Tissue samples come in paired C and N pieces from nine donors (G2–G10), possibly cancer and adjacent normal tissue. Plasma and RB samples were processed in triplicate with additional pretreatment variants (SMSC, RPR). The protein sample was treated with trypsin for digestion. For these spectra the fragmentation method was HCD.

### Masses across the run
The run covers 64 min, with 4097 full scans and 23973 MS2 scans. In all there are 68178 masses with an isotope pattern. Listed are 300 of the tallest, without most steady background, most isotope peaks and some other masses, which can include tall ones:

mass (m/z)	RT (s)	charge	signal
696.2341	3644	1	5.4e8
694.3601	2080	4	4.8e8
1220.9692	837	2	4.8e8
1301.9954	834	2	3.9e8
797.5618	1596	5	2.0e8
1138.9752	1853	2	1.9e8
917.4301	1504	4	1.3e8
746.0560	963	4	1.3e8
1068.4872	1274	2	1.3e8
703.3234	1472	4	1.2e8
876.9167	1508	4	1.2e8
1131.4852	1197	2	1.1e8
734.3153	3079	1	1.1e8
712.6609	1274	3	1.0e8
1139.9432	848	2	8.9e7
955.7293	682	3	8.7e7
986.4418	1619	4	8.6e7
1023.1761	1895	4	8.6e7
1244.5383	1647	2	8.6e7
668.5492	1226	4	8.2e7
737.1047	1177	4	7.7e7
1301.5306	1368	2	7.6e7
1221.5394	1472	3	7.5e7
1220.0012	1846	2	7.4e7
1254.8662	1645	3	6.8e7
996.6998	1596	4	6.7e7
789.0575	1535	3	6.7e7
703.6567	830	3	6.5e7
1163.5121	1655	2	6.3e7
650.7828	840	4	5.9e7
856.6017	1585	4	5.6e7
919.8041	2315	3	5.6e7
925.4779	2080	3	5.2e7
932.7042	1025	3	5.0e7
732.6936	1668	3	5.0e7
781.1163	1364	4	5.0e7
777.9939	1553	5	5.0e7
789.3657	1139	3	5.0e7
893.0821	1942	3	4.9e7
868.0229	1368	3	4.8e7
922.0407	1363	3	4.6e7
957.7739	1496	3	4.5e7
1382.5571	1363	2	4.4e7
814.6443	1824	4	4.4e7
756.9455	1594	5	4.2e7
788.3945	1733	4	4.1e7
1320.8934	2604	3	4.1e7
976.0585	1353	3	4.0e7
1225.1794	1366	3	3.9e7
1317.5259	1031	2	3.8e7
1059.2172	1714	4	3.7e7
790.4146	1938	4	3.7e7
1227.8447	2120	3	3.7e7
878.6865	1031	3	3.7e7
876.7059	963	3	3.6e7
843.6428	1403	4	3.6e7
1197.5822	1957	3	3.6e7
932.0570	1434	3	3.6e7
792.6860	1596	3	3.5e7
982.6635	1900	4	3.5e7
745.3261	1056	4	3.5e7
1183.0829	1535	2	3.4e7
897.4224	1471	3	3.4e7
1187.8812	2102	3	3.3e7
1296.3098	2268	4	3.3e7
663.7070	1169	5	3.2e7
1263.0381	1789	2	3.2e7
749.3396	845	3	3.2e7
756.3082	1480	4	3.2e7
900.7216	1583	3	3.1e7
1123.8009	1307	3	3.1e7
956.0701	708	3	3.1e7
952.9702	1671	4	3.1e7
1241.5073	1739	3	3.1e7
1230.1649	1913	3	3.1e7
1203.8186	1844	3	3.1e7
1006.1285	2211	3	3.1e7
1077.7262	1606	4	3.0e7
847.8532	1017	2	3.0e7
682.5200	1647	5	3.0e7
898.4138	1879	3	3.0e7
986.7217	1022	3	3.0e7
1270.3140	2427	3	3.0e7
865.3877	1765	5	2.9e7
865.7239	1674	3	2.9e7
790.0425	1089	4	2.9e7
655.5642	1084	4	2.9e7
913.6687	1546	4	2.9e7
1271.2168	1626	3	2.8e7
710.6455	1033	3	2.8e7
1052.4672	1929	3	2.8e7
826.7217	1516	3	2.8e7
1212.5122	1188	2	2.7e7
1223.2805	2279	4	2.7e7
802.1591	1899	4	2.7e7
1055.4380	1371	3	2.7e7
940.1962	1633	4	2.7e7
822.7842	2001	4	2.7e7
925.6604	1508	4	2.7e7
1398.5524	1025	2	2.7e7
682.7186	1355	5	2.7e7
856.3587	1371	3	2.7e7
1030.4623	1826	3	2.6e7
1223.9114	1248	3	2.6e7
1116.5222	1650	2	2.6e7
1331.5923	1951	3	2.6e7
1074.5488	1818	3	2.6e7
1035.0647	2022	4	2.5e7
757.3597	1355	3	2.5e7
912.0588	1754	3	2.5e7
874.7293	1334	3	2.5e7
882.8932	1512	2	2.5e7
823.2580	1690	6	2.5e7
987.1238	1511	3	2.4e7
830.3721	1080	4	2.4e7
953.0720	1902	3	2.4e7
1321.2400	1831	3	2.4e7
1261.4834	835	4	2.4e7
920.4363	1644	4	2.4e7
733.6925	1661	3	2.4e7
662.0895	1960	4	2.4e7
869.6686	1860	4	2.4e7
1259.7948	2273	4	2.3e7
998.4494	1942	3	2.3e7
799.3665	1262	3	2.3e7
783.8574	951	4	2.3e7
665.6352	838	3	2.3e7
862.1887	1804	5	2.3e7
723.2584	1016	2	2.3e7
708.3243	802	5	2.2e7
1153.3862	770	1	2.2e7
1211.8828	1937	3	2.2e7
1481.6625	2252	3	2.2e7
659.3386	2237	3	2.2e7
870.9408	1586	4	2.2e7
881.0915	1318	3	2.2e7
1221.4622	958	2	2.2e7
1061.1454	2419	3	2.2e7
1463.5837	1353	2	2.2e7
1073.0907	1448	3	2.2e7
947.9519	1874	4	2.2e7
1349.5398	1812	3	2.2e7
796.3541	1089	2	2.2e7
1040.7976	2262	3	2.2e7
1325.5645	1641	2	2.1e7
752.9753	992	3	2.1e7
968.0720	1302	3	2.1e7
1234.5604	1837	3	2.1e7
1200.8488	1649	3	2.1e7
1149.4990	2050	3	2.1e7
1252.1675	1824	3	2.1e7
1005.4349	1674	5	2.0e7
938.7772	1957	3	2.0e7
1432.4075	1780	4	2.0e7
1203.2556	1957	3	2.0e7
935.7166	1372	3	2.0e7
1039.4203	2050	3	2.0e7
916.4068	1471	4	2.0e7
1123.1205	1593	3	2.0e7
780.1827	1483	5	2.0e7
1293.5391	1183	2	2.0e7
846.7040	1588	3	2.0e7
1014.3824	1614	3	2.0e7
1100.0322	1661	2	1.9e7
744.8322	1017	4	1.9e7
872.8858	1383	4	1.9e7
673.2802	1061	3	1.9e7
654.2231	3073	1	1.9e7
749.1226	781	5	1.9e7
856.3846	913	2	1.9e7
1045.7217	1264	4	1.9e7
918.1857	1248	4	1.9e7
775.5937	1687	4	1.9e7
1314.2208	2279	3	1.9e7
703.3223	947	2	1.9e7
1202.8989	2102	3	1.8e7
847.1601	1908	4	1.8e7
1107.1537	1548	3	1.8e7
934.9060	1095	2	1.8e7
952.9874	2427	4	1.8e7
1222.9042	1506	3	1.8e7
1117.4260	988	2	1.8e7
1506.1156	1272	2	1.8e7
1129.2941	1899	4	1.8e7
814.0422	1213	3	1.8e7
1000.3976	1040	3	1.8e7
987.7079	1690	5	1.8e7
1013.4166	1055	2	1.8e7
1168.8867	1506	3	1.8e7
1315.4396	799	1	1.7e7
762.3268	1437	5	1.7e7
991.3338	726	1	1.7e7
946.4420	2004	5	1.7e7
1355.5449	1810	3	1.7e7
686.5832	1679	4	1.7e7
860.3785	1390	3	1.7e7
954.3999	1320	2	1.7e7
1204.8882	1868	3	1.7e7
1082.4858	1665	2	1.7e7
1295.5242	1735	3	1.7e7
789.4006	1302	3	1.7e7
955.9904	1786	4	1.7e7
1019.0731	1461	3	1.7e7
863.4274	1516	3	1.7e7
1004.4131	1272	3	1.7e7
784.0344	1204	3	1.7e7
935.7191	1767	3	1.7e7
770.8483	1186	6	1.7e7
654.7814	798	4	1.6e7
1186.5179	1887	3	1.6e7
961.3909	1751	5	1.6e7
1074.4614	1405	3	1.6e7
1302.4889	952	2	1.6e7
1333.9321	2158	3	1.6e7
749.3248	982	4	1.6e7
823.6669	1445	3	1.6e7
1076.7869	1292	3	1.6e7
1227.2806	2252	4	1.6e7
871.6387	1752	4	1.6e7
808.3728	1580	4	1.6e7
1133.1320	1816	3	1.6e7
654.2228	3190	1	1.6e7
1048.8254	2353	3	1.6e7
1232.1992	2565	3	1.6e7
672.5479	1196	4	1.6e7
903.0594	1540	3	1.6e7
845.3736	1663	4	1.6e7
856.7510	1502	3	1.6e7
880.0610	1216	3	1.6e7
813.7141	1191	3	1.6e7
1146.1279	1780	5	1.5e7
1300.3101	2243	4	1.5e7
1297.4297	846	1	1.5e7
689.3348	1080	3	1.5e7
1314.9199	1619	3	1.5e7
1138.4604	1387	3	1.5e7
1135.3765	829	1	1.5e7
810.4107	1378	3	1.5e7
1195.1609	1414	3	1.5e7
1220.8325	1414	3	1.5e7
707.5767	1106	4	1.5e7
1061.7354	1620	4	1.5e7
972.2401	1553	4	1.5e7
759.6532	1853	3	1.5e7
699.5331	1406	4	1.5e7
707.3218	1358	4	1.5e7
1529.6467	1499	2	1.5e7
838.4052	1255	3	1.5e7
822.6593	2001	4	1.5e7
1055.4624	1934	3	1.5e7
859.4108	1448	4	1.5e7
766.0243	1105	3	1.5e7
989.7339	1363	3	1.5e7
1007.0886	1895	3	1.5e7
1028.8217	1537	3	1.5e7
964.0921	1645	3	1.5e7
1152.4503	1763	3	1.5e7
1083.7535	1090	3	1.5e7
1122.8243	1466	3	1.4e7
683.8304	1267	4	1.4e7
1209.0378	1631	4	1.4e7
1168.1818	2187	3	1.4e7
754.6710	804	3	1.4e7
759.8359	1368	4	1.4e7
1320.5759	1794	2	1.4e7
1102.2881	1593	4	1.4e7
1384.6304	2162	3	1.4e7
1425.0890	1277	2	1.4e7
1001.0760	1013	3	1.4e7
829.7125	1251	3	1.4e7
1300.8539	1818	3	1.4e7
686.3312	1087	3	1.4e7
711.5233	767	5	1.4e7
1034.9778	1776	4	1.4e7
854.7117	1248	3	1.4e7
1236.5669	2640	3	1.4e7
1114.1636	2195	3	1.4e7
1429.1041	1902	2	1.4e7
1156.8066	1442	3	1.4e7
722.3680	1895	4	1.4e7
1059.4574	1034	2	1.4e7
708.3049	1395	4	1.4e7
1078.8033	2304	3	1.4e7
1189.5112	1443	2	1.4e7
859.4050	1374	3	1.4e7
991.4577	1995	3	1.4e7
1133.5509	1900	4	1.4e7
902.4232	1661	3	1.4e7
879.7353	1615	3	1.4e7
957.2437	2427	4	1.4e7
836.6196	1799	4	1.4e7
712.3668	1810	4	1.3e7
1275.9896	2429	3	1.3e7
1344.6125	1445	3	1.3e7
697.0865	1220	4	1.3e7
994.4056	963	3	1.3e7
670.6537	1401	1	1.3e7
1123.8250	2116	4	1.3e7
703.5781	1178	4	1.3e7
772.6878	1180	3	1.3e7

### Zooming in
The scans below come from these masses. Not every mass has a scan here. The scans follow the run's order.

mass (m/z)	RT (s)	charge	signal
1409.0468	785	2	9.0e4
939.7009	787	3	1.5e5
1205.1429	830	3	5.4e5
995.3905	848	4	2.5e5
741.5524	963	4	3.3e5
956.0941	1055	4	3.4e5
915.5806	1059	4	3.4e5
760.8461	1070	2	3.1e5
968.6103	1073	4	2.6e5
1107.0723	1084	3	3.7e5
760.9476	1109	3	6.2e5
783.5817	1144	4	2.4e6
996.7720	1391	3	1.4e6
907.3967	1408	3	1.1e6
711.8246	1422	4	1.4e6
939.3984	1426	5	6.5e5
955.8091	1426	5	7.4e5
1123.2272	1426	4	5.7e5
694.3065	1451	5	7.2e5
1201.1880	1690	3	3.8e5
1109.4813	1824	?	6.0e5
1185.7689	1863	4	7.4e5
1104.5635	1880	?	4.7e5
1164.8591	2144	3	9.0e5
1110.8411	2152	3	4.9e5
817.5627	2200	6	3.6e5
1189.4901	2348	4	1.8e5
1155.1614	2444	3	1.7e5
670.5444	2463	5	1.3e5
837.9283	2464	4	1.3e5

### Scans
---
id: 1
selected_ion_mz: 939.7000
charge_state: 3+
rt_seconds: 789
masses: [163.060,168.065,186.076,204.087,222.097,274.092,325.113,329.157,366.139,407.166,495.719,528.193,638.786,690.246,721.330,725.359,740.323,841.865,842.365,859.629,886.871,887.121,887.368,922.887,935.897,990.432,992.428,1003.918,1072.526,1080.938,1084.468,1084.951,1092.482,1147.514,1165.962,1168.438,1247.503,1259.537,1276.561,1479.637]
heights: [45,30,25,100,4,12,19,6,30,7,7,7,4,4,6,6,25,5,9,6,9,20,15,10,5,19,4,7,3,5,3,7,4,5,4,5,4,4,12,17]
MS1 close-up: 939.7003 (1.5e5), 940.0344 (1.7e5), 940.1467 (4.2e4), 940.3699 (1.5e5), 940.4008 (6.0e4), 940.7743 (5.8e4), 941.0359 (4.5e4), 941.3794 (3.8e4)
Shortlist:
  NATPGDTGAGC(+57.02)QK carrying about 1541 Da of N-glycan of unsettled composition | 0.90
Annotation: y7+ = 721.330; y10+ = 990.432; y10++ = 495.719; b10+ = 842.365; ox HexNAc-2H2O = 168.065; ox HexNAc-H2O = 186.076; ox HexNAc = 204.087; ox HexHexNAc = 366.139; ox Hex2HexNAc = 528.193; Y0++ = 638.786; Y1++ = 740.323; Y2++ = 841.865; Y3++ = 922.887; Y4++ = 1003.918; Y5++ = 1084.951; Y0+ = 1276.561; Y1+ = 1479.637

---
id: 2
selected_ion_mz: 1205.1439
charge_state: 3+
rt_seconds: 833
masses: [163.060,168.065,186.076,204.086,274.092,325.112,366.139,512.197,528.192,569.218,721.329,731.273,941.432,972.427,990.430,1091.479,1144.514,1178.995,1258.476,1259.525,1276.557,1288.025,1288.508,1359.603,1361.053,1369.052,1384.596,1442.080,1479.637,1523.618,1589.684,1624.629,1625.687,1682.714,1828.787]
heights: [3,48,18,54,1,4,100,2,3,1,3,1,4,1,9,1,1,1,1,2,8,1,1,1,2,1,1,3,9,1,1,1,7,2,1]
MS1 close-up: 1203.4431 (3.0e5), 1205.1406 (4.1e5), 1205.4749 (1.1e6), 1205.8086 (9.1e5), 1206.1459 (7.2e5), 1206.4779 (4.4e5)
Shortlist:
  N(+2336.85)ATPGDTGAGC(+57.02)QK | 0.90
Annotation: y7+ = 721.329; y10+ = 990.430; y11+ = 1091.479; y10-H2O+ = 972.427; y12-H2O+ = 1144.514; ox HexNAc-2H2O = 168.065; ox HexNAc-H2O = 186.076; ox HexNAc = 204.086; ox HexHexNAc = 366.139; ox HexHexNAcFuc = 512.197; ox Hex2HexNAc = 528.192; Y0+ = 1276.557; Y1+ = 1479.637; Y1+Fuc+ = 1625.687; Y2+ = 1682.714; Y2+Fuc+ = 1828.787

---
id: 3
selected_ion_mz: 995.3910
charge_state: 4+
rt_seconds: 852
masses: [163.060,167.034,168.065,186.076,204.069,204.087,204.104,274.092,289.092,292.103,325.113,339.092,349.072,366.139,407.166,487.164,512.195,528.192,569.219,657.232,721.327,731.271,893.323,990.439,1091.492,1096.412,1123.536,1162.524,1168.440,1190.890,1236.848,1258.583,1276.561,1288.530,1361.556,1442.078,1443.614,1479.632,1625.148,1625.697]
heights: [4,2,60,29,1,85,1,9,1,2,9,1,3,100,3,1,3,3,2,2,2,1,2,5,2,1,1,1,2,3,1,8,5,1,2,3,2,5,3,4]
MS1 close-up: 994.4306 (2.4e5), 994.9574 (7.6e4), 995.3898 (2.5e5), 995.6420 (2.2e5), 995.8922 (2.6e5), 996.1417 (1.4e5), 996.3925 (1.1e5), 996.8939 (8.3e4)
Shortlist:
  NATPGDTGAGC(+57.02)QK with an N-glycan of about 2702 Da, composition not settled | 0.90
Annotation: y7+ = 721.327; y10+ = 990.439; y11+ = 1091.492; y12+ = 1162.524; ox HexNAc-2H2O = 168.065; ox HexNAc-H2O = 186.076; ox HexNAc = 204.087; ox HexHexNAc = 366.139; ox HexHexNAcFuc = 512.195; ox Hex2HexNAc = 528.192; Y0+ = 1276.561; Y1+ = 1479.632; Y1+Fuc+ = 1625.697

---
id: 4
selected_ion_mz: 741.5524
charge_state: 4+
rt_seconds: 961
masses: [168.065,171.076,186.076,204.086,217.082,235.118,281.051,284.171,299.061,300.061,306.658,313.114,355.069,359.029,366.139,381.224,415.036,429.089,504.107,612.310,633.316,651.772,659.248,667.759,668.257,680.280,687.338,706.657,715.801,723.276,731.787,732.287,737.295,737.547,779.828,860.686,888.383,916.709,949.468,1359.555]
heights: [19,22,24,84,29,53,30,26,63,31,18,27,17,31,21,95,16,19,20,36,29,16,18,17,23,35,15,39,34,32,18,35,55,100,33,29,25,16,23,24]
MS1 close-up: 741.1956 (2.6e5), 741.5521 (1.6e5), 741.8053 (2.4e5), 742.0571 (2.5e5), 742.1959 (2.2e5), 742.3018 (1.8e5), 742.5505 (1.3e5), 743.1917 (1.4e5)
Shortlist:
  TDNAGD(-18.01)QHGGGGGGGGGAGAAGGGGGGENYDDPHK | 0.15
  TD(-18.01)NAGDQHGGGGGGGGGAGAAGGGGGGENYDDPHK | 0.15
  none of these | 0.70
Same sequence; the site is what is uncertain.
Annotation for the leading candidate: y2+ = 284.171; y3+ = 381.224; y7+ = 888.383; y13++ = 651.772; y14+ = 1359.555; y14++ = 680.280; y15++ = 715.801; y17++ = 779.828; b2+ = 217.082; b17++ = 667.759; b19++ = 731.787; b3-H2O+ = 313.114; b17-NH3++ = 659.248; b19-NH3++ = 723.276; precursor-NH3++++ = 737.295; b17++ 13C = 668.257; precursor-NH3++++ 13C = 737.547

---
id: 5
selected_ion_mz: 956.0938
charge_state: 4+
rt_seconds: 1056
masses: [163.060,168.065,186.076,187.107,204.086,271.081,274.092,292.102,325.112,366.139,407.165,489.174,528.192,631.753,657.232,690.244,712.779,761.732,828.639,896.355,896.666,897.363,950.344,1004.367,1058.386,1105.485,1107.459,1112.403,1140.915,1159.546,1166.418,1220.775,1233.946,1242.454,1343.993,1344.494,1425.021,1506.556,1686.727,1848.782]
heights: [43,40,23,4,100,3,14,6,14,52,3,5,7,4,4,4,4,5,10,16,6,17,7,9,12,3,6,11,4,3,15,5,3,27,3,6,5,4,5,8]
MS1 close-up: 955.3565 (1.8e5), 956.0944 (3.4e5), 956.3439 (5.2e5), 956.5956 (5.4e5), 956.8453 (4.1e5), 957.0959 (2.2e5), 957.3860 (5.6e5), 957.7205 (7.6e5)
Shortlist: no confident match

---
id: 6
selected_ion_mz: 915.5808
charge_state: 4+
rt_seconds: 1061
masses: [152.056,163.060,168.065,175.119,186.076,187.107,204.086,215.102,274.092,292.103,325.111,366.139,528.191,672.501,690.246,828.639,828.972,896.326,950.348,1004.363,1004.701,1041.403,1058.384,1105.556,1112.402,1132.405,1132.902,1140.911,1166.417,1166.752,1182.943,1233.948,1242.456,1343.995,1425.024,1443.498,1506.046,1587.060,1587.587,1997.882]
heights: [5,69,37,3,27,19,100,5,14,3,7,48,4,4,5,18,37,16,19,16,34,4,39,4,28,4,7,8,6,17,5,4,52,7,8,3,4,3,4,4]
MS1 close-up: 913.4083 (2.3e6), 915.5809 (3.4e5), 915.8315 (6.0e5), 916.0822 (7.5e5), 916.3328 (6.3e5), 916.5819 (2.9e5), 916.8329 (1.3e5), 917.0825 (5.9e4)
Shortlist:
  DVEC(+57.02)GEGHFC(+57.02)HDNQTC(+57.02)C(+57.02)R carrying about 1378 Da of N-glycan of unsettled composition | 0.90
Annotation: y1+ = 175.119; b2+ = 215.102; b6+ = 690.246; b12+ = 1443.498; a2+ = 187.107; ox HexNAc-2H2O = 168.065; ox HexNAc-H2O = 186.076; ox HexNAc = 204.086; ox HexHexNAc = 366.139; ox Hex2HexNAc = 528.191; Y2++++ = 672.501; Y1+++ = 828.639; Y2+++ = 896.326; Y3+++ = 950.348; Y4+++ = 1004.363; Y5+++ = 1058.384; Y0++ = 1140.911; Y1++ = 1242.456; Y2++ = 1343.995; Y3++ = 1425.024; Y4++ = 1506.046; Y5++ = 1587.060; Y1+++ 13C = 828.972; Y4+++ 13C = 1004.701

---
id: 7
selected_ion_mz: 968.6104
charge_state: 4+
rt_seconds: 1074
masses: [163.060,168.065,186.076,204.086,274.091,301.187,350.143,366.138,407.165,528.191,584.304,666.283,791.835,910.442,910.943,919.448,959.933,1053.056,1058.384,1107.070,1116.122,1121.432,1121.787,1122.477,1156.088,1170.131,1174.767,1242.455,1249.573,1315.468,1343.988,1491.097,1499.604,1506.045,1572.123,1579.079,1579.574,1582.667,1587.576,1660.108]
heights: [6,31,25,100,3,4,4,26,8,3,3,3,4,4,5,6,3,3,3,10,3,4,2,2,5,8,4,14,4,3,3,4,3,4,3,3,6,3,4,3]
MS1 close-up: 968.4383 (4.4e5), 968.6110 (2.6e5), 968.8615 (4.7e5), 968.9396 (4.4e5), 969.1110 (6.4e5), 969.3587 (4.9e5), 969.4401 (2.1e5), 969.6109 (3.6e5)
Shortlist: not identified

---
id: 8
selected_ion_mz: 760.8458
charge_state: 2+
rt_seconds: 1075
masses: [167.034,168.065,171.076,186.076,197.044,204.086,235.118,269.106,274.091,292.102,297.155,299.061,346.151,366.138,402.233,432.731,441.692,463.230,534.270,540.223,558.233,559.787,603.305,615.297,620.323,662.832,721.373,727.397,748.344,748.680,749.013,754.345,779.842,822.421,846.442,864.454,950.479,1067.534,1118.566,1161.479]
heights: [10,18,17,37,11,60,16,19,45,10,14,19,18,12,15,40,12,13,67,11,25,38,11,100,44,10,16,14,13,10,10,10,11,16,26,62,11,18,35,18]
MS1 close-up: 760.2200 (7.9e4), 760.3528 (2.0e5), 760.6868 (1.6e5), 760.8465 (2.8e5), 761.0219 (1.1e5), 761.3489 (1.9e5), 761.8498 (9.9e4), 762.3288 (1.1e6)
Shortlist:
  HPEVPS(+656.23)AK | 0.90
Annotation: y4+ = 402.233; y7+ = 727.397; b2+ = 235.118; b4+ = 463.230; b3-H2O+ = 346.151; ox HexNAc-2H2O = 168.065; ox HexNAc-H2O = 186.076; ox HexNAc = 204.086; ox NeuAc-H2O = 274.091; ox NeuAc = 292.102; ox HexHexNAc = 366.138; Y0++ = 432.731; Y1++ = 534.270; Y0+ = 864.454; Y1+ = 1067.534

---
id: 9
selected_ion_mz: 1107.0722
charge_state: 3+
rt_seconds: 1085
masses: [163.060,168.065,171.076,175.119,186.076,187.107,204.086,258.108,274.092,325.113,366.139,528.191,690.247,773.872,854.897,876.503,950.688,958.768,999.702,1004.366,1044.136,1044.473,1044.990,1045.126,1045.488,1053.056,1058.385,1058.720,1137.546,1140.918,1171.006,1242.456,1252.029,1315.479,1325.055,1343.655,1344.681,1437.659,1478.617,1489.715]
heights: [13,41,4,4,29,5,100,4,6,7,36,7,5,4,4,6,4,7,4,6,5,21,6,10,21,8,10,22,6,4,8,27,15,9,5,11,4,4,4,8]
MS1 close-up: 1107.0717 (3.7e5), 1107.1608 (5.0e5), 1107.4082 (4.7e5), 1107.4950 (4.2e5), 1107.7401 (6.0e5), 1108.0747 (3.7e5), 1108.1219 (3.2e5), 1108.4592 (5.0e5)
Shortlist: no confident match

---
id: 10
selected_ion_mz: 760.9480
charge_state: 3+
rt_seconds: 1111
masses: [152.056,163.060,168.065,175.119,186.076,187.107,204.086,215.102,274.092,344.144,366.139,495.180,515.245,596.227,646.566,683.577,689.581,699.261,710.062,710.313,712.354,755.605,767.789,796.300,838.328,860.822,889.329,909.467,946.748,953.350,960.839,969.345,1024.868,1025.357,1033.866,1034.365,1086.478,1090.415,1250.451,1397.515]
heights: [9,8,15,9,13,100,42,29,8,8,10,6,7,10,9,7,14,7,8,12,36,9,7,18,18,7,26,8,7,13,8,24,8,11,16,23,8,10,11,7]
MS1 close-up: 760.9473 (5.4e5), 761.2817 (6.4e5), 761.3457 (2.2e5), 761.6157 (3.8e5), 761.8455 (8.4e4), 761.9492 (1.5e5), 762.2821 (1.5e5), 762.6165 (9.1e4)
Shortlist:
  DVEC(+57.02)GEGHFC(+57.02)HDNQTC(+57.02)C(+57.02)R | 0.99
Annotation: y1+ = 175.119; y3+ = 495.180; y4+ = 596.227; y6+ = 838.328; y7+ = 953.350; y8+ = 1090.415; y9+ = 1250.451; y10+ = 1397.515; y10++ = 699.261; y11++ = 767.789; y12++ = 796.300; y13++ = 860.822; y14++ = 889.329; y15++ = 969.345; y15+++ = 646.566; y16++ = 1033.866; y16+++ = 689.581; b2+ = 215.102; b3+ = 344.144; y15-NH3++ = 960.839; y16-H2O++ = 1024.868; y16-NH3++ = 1025.357; a2+ = 187.107; y16++ 13C = 1034.365

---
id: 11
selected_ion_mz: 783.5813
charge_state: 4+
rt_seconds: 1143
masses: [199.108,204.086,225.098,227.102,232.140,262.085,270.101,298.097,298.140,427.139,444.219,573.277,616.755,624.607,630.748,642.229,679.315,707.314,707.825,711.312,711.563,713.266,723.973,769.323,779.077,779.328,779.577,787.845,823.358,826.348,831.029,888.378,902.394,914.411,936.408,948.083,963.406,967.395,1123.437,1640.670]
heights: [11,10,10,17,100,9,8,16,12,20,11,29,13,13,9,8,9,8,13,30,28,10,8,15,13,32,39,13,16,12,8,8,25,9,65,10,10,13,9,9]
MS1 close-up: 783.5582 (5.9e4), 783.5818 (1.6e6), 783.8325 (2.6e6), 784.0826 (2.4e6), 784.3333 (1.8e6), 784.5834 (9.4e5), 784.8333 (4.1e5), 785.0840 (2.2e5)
Shortlist:
  C(+57.02)EHSQALHC(+57.02)HPEAC(+57.02)GPDATC(+57.02)VNRPDGR | 0.99
Annotation: y2+ = 232.140; y4+ = 444.219; y10++ = 573.277; y12++ = 679.315; y13++ = 707.825; y14++ = 787.845; y15++ = 823.358; y17++ = 936.408; y17+++ = 624.607; y20+++ = 769.323; y24+++ = 902.394; y25+++ = 948.083; y25++++ = 711.312; b3+ = 427.139; b5+ = 642.229; b6+ = 713.266; b7+ = 826.348; b8+ = 963.406; b9+ = 1123.437; b10++ = 630.748; b25+++ = 967.395; a2+ = 262.085; precursor-H2O++++ = 779.077; internal-PE-CO = 199.108; internal-HS = 225.098; internal-PE = 227.102; internal-HC(+57.02)-CO = 270.101; internal-HC(+57.02) = 298.097; internal-PEA = 298.140; y25++++ 13C = 711.563; precursor-H2O++++ 13C = 779.328; precursor-H2O++++ 13C2 = 779.577

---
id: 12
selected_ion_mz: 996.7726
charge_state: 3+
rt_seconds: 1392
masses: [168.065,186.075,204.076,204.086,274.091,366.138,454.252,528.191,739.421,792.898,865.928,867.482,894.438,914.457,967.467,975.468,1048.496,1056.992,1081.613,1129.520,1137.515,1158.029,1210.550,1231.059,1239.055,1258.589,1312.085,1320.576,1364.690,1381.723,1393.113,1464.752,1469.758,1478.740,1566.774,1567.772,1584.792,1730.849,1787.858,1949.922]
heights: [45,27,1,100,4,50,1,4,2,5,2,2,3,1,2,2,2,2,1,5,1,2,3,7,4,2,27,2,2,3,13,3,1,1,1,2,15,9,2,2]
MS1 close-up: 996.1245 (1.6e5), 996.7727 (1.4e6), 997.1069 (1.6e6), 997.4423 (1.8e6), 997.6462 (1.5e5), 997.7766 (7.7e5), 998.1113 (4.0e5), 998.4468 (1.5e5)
Shortlist:
  DNATLQATLHAAR with an N-glycan of about 1607 Da, composition not settled | 0.90
Annotation: y4+ = 454.252; y7+ = 739.421; y8+ = 867.482; y10+ = 1081.613; b10-NH3+ = 1048.496; ox HexNAc-2H2O = 168.065; ox HexNAc-H2O = 186.075; ox HexNAc = 204.086; ox HexHexNAc = 366.138; ox Hex2HexNAc = 528.191; Y1++ = 792.898; Y1+Fuc++ = 865.928; Y2++ = 894.438; Y2+Fuc++ = 967.467; Y3++ = 975.468; Y5++ = 1137.515; Y0+ = 1381.723; Y1+ = 1584.792; Y1+Fuc+ = 1730.849; Y2+ = 1787.858; Y3+ = 1949.922

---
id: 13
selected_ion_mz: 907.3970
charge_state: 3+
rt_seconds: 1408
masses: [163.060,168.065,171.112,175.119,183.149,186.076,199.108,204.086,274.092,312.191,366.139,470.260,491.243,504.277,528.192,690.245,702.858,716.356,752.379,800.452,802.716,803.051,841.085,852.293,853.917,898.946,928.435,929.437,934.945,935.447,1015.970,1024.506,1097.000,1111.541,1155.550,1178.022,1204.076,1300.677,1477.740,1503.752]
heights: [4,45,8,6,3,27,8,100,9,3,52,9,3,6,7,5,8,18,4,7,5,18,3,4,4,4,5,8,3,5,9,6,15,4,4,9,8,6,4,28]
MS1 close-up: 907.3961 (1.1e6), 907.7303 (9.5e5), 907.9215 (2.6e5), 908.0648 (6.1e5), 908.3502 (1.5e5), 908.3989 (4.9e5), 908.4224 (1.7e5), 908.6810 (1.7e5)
Shortlist: no confident match

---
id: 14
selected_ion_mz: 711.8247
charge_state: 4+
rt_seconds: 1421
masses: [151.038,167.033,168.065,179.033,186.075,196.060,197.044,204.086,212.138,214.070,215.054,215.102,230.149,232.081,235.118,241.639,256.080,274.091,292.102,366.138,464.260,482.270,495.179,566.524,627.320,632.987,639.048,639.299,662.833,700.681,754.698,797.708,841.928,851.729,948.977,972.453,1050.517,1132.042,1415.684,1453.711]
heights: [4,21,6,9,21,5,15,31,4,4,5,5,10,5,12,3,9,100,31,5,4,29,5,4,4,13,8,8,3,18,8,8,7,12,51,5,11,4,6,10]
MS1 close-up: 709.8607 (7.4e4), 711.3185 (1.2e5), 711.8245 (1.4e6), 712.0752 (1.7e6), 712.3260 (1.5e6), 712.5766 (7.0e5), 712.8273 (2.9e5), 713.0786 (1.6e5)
Shortlist: no peptide assigned

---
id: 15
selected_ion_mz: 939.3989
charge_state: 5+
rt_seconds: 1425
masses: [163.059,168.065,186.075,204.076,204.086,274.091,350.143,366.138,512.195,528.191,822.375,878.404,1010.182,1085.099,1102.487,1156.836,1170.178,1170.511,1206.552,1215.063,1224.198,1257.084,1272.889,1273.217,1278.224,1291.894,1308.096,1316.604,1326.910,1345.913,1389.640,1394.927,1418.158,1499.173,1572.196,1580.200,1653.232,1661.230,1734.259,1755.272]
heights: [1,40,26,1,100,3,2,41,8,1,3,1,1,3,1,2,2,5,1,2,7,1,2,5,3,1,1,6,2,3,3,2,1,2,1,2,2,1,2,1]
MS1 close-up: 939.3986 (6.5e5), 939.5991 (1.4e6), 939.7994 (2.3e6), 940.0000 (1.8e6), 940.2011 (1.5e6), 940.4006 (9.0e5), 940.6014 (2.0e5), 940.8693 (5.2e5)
Shortlist: none found

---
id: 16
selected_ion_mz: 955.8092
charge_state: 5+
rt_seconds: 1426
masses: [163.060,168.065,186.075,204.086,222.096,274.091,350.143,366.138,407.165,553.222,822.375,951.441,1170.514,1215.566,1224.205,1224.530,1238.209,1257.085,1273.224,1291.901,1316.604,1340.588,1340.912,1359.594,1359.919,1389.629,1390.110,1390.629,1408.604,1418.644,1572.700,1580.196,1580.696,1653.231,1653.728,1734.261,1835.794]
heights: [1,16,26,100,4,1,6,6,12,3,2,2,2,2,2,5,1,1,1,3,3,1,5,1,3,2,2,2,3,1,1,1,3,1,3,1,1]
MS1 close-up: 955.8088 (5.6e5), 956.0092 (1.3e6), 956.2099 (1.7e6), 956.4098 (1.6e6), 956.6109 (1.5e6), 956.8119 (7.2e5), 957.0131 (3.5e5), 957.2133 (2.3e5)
Shortlist: unknown

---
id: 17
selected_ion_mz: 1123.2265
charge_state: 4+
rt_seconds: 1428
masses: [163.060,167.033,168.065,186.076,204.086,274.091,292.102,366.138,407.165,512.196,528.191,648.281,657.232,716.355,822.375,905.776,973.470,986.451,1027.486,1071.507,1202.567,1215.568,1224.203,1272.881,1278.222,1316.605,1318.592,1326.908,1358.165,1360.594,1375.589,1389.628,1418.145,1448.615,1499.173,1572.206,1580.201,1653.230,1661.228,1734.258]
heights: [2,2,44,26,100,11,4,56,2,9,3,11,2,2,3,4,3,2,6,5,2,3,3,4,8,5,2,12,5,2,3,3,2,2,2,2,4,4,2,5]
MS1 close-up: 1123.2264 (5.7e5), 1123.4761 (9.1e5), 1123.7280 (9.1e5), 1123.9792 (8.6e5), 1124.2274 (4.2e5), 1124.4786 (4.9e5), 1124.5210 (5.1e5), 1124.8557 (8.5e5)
Shortlist: unidentified

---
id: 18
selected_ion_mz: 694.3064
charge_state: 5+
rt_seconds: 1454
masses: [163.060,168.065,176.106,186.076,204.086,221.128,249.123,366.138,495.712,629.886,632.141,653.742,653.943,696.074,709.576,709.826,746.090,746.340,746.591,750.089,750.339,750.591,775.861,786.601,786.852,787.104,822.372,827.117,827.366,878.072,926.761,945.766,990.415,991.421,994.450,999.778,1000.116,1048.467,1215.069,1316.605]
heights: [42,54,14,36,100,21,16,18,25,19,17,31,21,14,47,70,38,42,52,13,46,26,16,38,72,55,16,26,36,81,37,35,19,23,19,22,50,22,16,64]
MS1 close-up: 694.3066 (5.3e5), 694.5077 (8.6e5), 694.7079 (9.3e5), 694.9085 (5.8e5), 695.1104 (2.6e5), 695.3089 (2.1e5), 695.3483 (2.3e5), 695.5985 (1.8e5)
Shortlist: unknown

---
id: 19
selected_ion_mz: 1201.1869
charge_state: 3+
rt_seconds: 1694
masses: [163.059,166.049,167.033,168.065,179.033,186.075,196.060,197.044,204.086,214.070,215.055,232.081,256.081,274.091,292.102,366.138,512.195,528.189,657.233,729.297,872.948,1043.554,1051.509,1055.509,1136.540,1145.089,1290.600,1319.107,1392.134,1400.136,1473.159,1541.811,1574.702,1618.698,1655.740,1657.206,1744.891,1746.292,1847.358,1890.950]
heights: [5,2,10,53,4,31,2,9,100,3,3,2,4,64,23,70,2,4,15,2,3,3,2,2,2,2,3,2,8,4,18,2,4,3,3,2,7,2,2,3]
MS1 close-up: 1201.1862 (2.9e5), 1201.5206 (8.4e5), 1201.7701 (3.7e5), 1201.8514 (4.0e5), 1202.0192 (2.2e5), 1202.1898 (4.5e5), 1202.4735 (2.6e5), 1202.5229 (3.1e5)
Shortlist: no confident match

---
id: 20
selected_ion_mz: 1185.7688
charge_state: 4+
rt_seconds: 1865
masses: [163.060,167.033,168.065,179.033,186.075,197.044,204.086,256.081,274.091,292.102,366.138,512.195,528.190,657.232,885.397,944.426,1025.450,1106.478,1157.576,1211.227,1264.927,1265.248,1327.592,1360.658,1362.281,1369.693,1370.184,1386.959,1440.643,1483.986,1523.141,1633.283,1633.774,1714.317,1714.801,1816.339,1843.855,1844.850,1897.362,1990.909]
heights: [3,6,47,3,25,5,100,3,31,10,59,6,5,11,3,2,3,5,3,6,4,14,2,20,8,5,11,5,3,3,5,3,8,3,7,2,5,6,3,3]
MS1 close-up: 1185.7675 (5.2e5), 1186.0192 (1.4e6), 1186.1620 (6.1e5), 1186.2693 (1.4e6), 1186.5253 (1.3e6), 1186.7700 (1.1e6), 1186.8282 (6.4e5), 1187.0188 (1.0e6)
Shortlist: unidentified

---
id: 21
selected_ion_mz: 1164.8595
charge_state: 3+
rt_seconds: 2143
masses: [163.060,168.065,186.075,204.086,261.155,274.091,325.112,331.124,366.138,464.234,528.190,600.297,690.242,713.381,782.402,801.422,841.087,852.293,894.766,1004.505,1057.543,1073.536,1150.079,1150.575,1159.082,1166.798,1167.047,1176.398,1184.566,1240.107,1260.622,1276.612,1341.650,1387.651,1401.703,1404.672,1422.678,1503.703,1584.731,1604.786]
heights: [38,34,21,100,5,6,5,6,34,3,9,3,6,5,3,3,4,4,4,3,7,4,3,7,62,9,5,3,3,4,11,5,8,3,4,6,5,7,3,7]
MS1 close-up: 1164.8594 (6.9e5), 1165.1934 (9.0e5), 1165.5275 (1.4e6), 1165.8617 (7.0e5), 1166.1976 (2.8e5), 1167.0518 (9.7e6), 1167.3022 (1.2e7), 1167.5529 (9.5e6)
Shortlist:
  GVTNDLLSIQGNTGPSWINK, glycosylated (about 1378 Da of glycan, composition uncertain) | 0.90
Annotation: y2+ = 261.155; y7+ = 801.422; y10+ = 1073.536; y13+ = 1401.703; b6+ = 600.297; b7+ = 713.381; y11-NH3+ = 1184.566; b8-H2O+ = 782.402; ox HexNAc-2H2O = 168.065; ox HexNAc-H2O = 186.075; ox HexNAc = 204.086; ox HexHexNAc = 366.138; ox Hex2HexNAc = 528.190; Y3+++ = 894.766; Y0++ = 1057.543; Y1++ = 1159.082; Y2++ = 1260.622; Y3++ = 1341.650; Y4++ = 1422.678; Y5++ = 1503.703; internal-TND = 331.124

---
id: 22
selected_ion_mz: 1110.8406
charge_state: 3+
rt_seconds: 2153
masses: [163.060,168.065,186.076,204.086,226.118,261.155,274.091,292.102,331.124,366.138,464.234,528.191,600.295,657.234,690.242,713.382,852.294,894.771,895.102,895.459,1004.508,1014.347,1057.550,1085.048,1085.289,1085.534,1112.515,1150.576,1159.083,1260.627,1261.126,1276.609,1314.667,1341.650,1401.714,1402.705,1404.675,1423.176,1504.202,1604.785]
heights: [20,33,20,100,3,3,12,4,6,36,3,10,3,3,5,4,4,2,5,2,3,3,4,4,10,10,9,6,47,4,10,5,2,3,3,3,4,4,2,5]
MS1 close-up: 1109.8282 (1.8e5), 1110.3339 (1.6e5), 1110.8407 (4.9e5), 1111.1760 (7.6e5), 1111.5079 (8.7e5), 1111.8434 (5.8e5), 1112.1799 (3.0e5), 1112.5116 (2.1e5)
Shortlist:
  GVTNDLLSIQGNTGPSWINK with an N-glycan of about 1216 Da, composition not settled | 0.90
Annotation: y2+ = 261.155; y12+ = 1314.667; y13+ = 1401.714; b6+ = 600.295; b7+ = 713.382; ox HexNAc-2H2O = 168.065; ox HexNAc-H2O = 186.076; ox HexNAc = 204.086; ox HexHexNAc = 366.138; ox Hex2HexNAc = 528.191; Y3+++ = 894.771; Y0++ = 1057.550; Y1++ = 1159.083; Y2++ = 1260.627; Y3++ = 1341.650; internal-TND = 331.124; Y3+++ 13C = 895.102; Y2++ 13C = 1261.126

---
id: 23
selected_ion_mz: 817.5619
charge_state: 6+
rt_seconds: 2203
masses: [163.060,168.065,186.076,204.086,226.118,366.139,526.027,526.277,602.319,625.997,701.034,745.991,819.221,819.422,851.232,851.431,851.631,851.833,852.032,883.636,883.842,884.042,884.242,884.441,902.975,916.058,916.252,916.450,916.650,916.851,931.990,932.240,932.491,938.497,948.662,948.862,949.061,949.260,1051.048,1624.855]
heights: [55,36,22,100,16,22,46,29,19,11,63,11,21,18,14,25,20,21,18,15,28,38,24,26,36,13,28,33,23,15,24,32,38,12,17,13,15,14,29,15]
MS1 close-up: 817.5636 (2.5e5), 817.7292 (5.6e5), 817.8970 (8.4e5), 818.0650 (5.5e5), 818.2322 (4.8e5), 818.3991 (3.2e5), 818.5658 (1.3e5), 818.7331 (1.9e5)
Shortlist: not identified

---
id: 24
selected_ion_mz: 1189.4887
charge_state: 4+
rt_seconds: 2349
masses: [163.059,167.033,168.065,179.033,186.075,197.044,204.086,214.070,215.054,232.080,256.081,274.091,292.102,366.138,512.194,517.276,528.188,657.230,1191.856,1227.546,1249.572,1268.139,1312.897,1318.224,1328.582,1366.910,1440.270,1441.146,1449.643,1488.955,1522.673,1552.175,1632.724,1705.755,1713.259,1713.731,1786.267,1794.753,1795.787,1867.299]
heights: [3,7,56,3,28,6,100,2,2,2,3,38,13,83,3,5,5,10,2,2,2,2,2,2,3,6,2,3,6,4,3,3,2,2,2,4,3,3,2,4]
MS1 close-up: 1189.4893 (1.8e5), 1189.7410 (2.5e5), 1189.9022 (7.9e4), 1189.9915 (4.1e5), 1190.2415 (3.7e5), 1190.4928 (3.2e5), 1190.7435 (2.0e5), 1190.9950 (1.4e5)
Shortlist: not identified

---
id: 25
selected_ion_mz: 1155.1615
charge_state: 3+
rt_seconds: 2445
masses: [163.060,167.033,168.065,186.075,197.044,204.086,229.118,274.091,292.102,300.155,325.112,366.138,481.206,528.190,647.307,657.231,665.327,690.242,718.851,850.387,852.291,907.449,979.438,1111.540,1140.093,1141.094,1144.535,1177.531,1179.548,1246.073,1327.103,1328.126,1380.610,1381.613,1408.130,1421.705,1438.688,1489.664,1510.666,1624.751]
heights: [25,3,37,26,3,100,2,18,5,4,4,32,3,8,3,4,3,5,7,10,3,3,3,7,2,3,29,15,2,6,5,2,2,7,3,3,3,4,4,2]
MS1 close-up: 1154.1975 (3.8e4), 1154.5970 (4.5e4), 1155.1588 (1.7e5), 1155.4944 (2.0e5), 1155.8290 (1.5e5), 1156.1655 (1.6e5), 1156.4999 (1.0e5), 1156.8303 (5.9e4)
Shortlist:
  LDAFFALEGFPTEPNSSSR with an N-glycan of about 1378 Da, composition not settled | 0.90
Annotation: y6+ = 647.307; b2+ = 229.118; b3+ = 300.155; b6+ = 665.327; b8+ = 907.449; b10+ = 1111.540; b13+ = 1438.688; ox HexNAc-2H2O = 168.065; ox HexNAc-H2O = 186.075; ox HexNAc = 204.086; ox HexHexNAc = 366.138; ox Hex2HexNAc = 528.190; Y1++ = 1144.535; Y2++ = 1246.073; Y3++ = 1327.103; Y4++ = 1408.130; internal-DAFF = 481.206

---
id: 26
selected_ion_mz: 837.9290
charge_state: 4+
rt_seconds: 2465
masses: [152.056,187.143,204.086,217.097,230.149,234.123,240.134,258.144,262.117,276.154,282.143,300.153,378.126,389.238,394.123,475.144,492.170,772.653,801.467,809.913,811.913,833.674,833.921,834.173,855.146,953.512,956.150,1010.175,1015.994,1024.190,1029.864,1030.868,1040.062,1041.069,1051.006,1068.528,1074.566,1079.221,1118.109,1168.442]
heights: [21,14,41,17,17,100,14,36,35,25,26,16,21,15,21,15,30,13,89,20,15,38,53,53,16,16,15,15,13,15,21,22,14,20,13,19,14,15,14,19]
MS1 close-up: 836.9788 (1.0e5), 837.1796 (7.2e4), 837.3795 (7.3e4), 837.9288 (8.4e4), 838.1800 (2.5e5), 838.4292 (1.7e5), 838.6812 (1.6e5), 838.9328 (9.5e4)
Shortlist:
  NFDDYMKSLGVGFATRQVASMTKPTTIIEK | 0.90
Annotation: y2+ = 276.154; y3+ = 389.238; y7+ = 801.467; y19++ = 1040.062; y21++ = 1118.109; y24+++ = 855.146; y28+++ = 1029.864; y28++++ = 772.653; b2+ = 262.117; b4+ = 492.170; b19++ = 1051.006; y2-H2O+ = 258.144; b4-NH3+ = 475.144; a2+ = 234.123; precursor-NH3++++ = 833.674; internal-TK = 230.149; internal-PTT-H2O = 282.143; internal-PTT = 300.153; internal-FDD = 378.126; internal-DDY = 394.123; precursor-NH3++++ 13C = 833.921; precursor-NH3++++ 13C2 = 834.173

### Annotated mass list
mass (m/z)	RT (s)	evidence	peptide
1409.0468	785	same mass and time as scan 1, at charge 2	NATPGDTGAGC(+57.02)QK carrying about 1541 Da of N-glycan of unsettled composition
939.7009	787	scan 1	NATPGDTGAGC(+57.02)QK, glycosylated (about 1541 Da of glycan, composition uncertain)
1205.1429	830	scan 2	N(+2336.85)ATPGDTGAGC(+57.02)QK
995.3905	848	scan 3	NATPGDTGAGC(+57.02)QK carrying about 2702 Da of N-glycan of unsettled composition
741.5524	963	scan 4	TDNAGD(-18.01)QHGGGGGGGGGAGAAGGGGGGENYDDPHK (only a guess)
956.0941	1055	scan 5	unassigned
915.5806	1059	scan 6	DVEC(+57.02)GEGHFC(+57.02)HDNQTC(+57.02)C(+57.02)R, glycosylated (about 1378 Da of glycan, composition uncertain)
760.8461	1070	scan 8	HPEVPS(+656.23)AK
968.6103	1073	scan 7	unassigned
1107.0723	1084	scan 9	unassigned
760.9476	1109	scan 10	DVEC(+57.02)GEGHFC(+57.02)HDNQTC(+57.02)C(+57.02)R
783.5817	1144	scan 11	C(+57.02)EHSQALHC(+57.02)HPEAC(+57.02)GPDATC(+57.02)VNRPDGR
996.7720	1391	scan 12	DNATLQATLHAAR, glycosylated (about 1607 Da of glycan, composition uncertain)
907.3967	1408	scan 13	unassigned
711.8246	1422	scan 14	unassigned
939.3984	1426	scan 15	unassigned
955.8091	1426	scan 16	unassigned
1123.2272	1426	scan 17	unassigned
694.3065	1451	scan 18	unassigned
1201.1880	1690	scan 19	unassigned
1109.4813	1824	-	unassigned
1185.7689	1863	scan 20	unassigned
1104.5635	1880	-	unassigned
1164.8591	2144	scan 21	GVTNDLLSIQGNTGPSWINK, glycosylated (about 1378 Da of glycan, composition uncertain)
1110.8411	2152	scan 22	GVTNDLLSIQGNTGPSWINK plus an N-glycan near 1216 Da; its composition is open
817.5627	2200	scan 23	unassigned
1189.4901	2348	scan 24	unassigned
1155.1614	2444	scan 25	LDAFFALEGFPTEPNSSSR carrying about 1378 Da of N-glycan of unsettled composition
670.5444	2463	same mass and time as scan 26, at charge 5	NFDDYMKSLGVGFATRQVASMTKPTTIIEK
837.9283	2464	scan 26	NFDDYMKSLGVGFATRQVASMTKPTTIIEK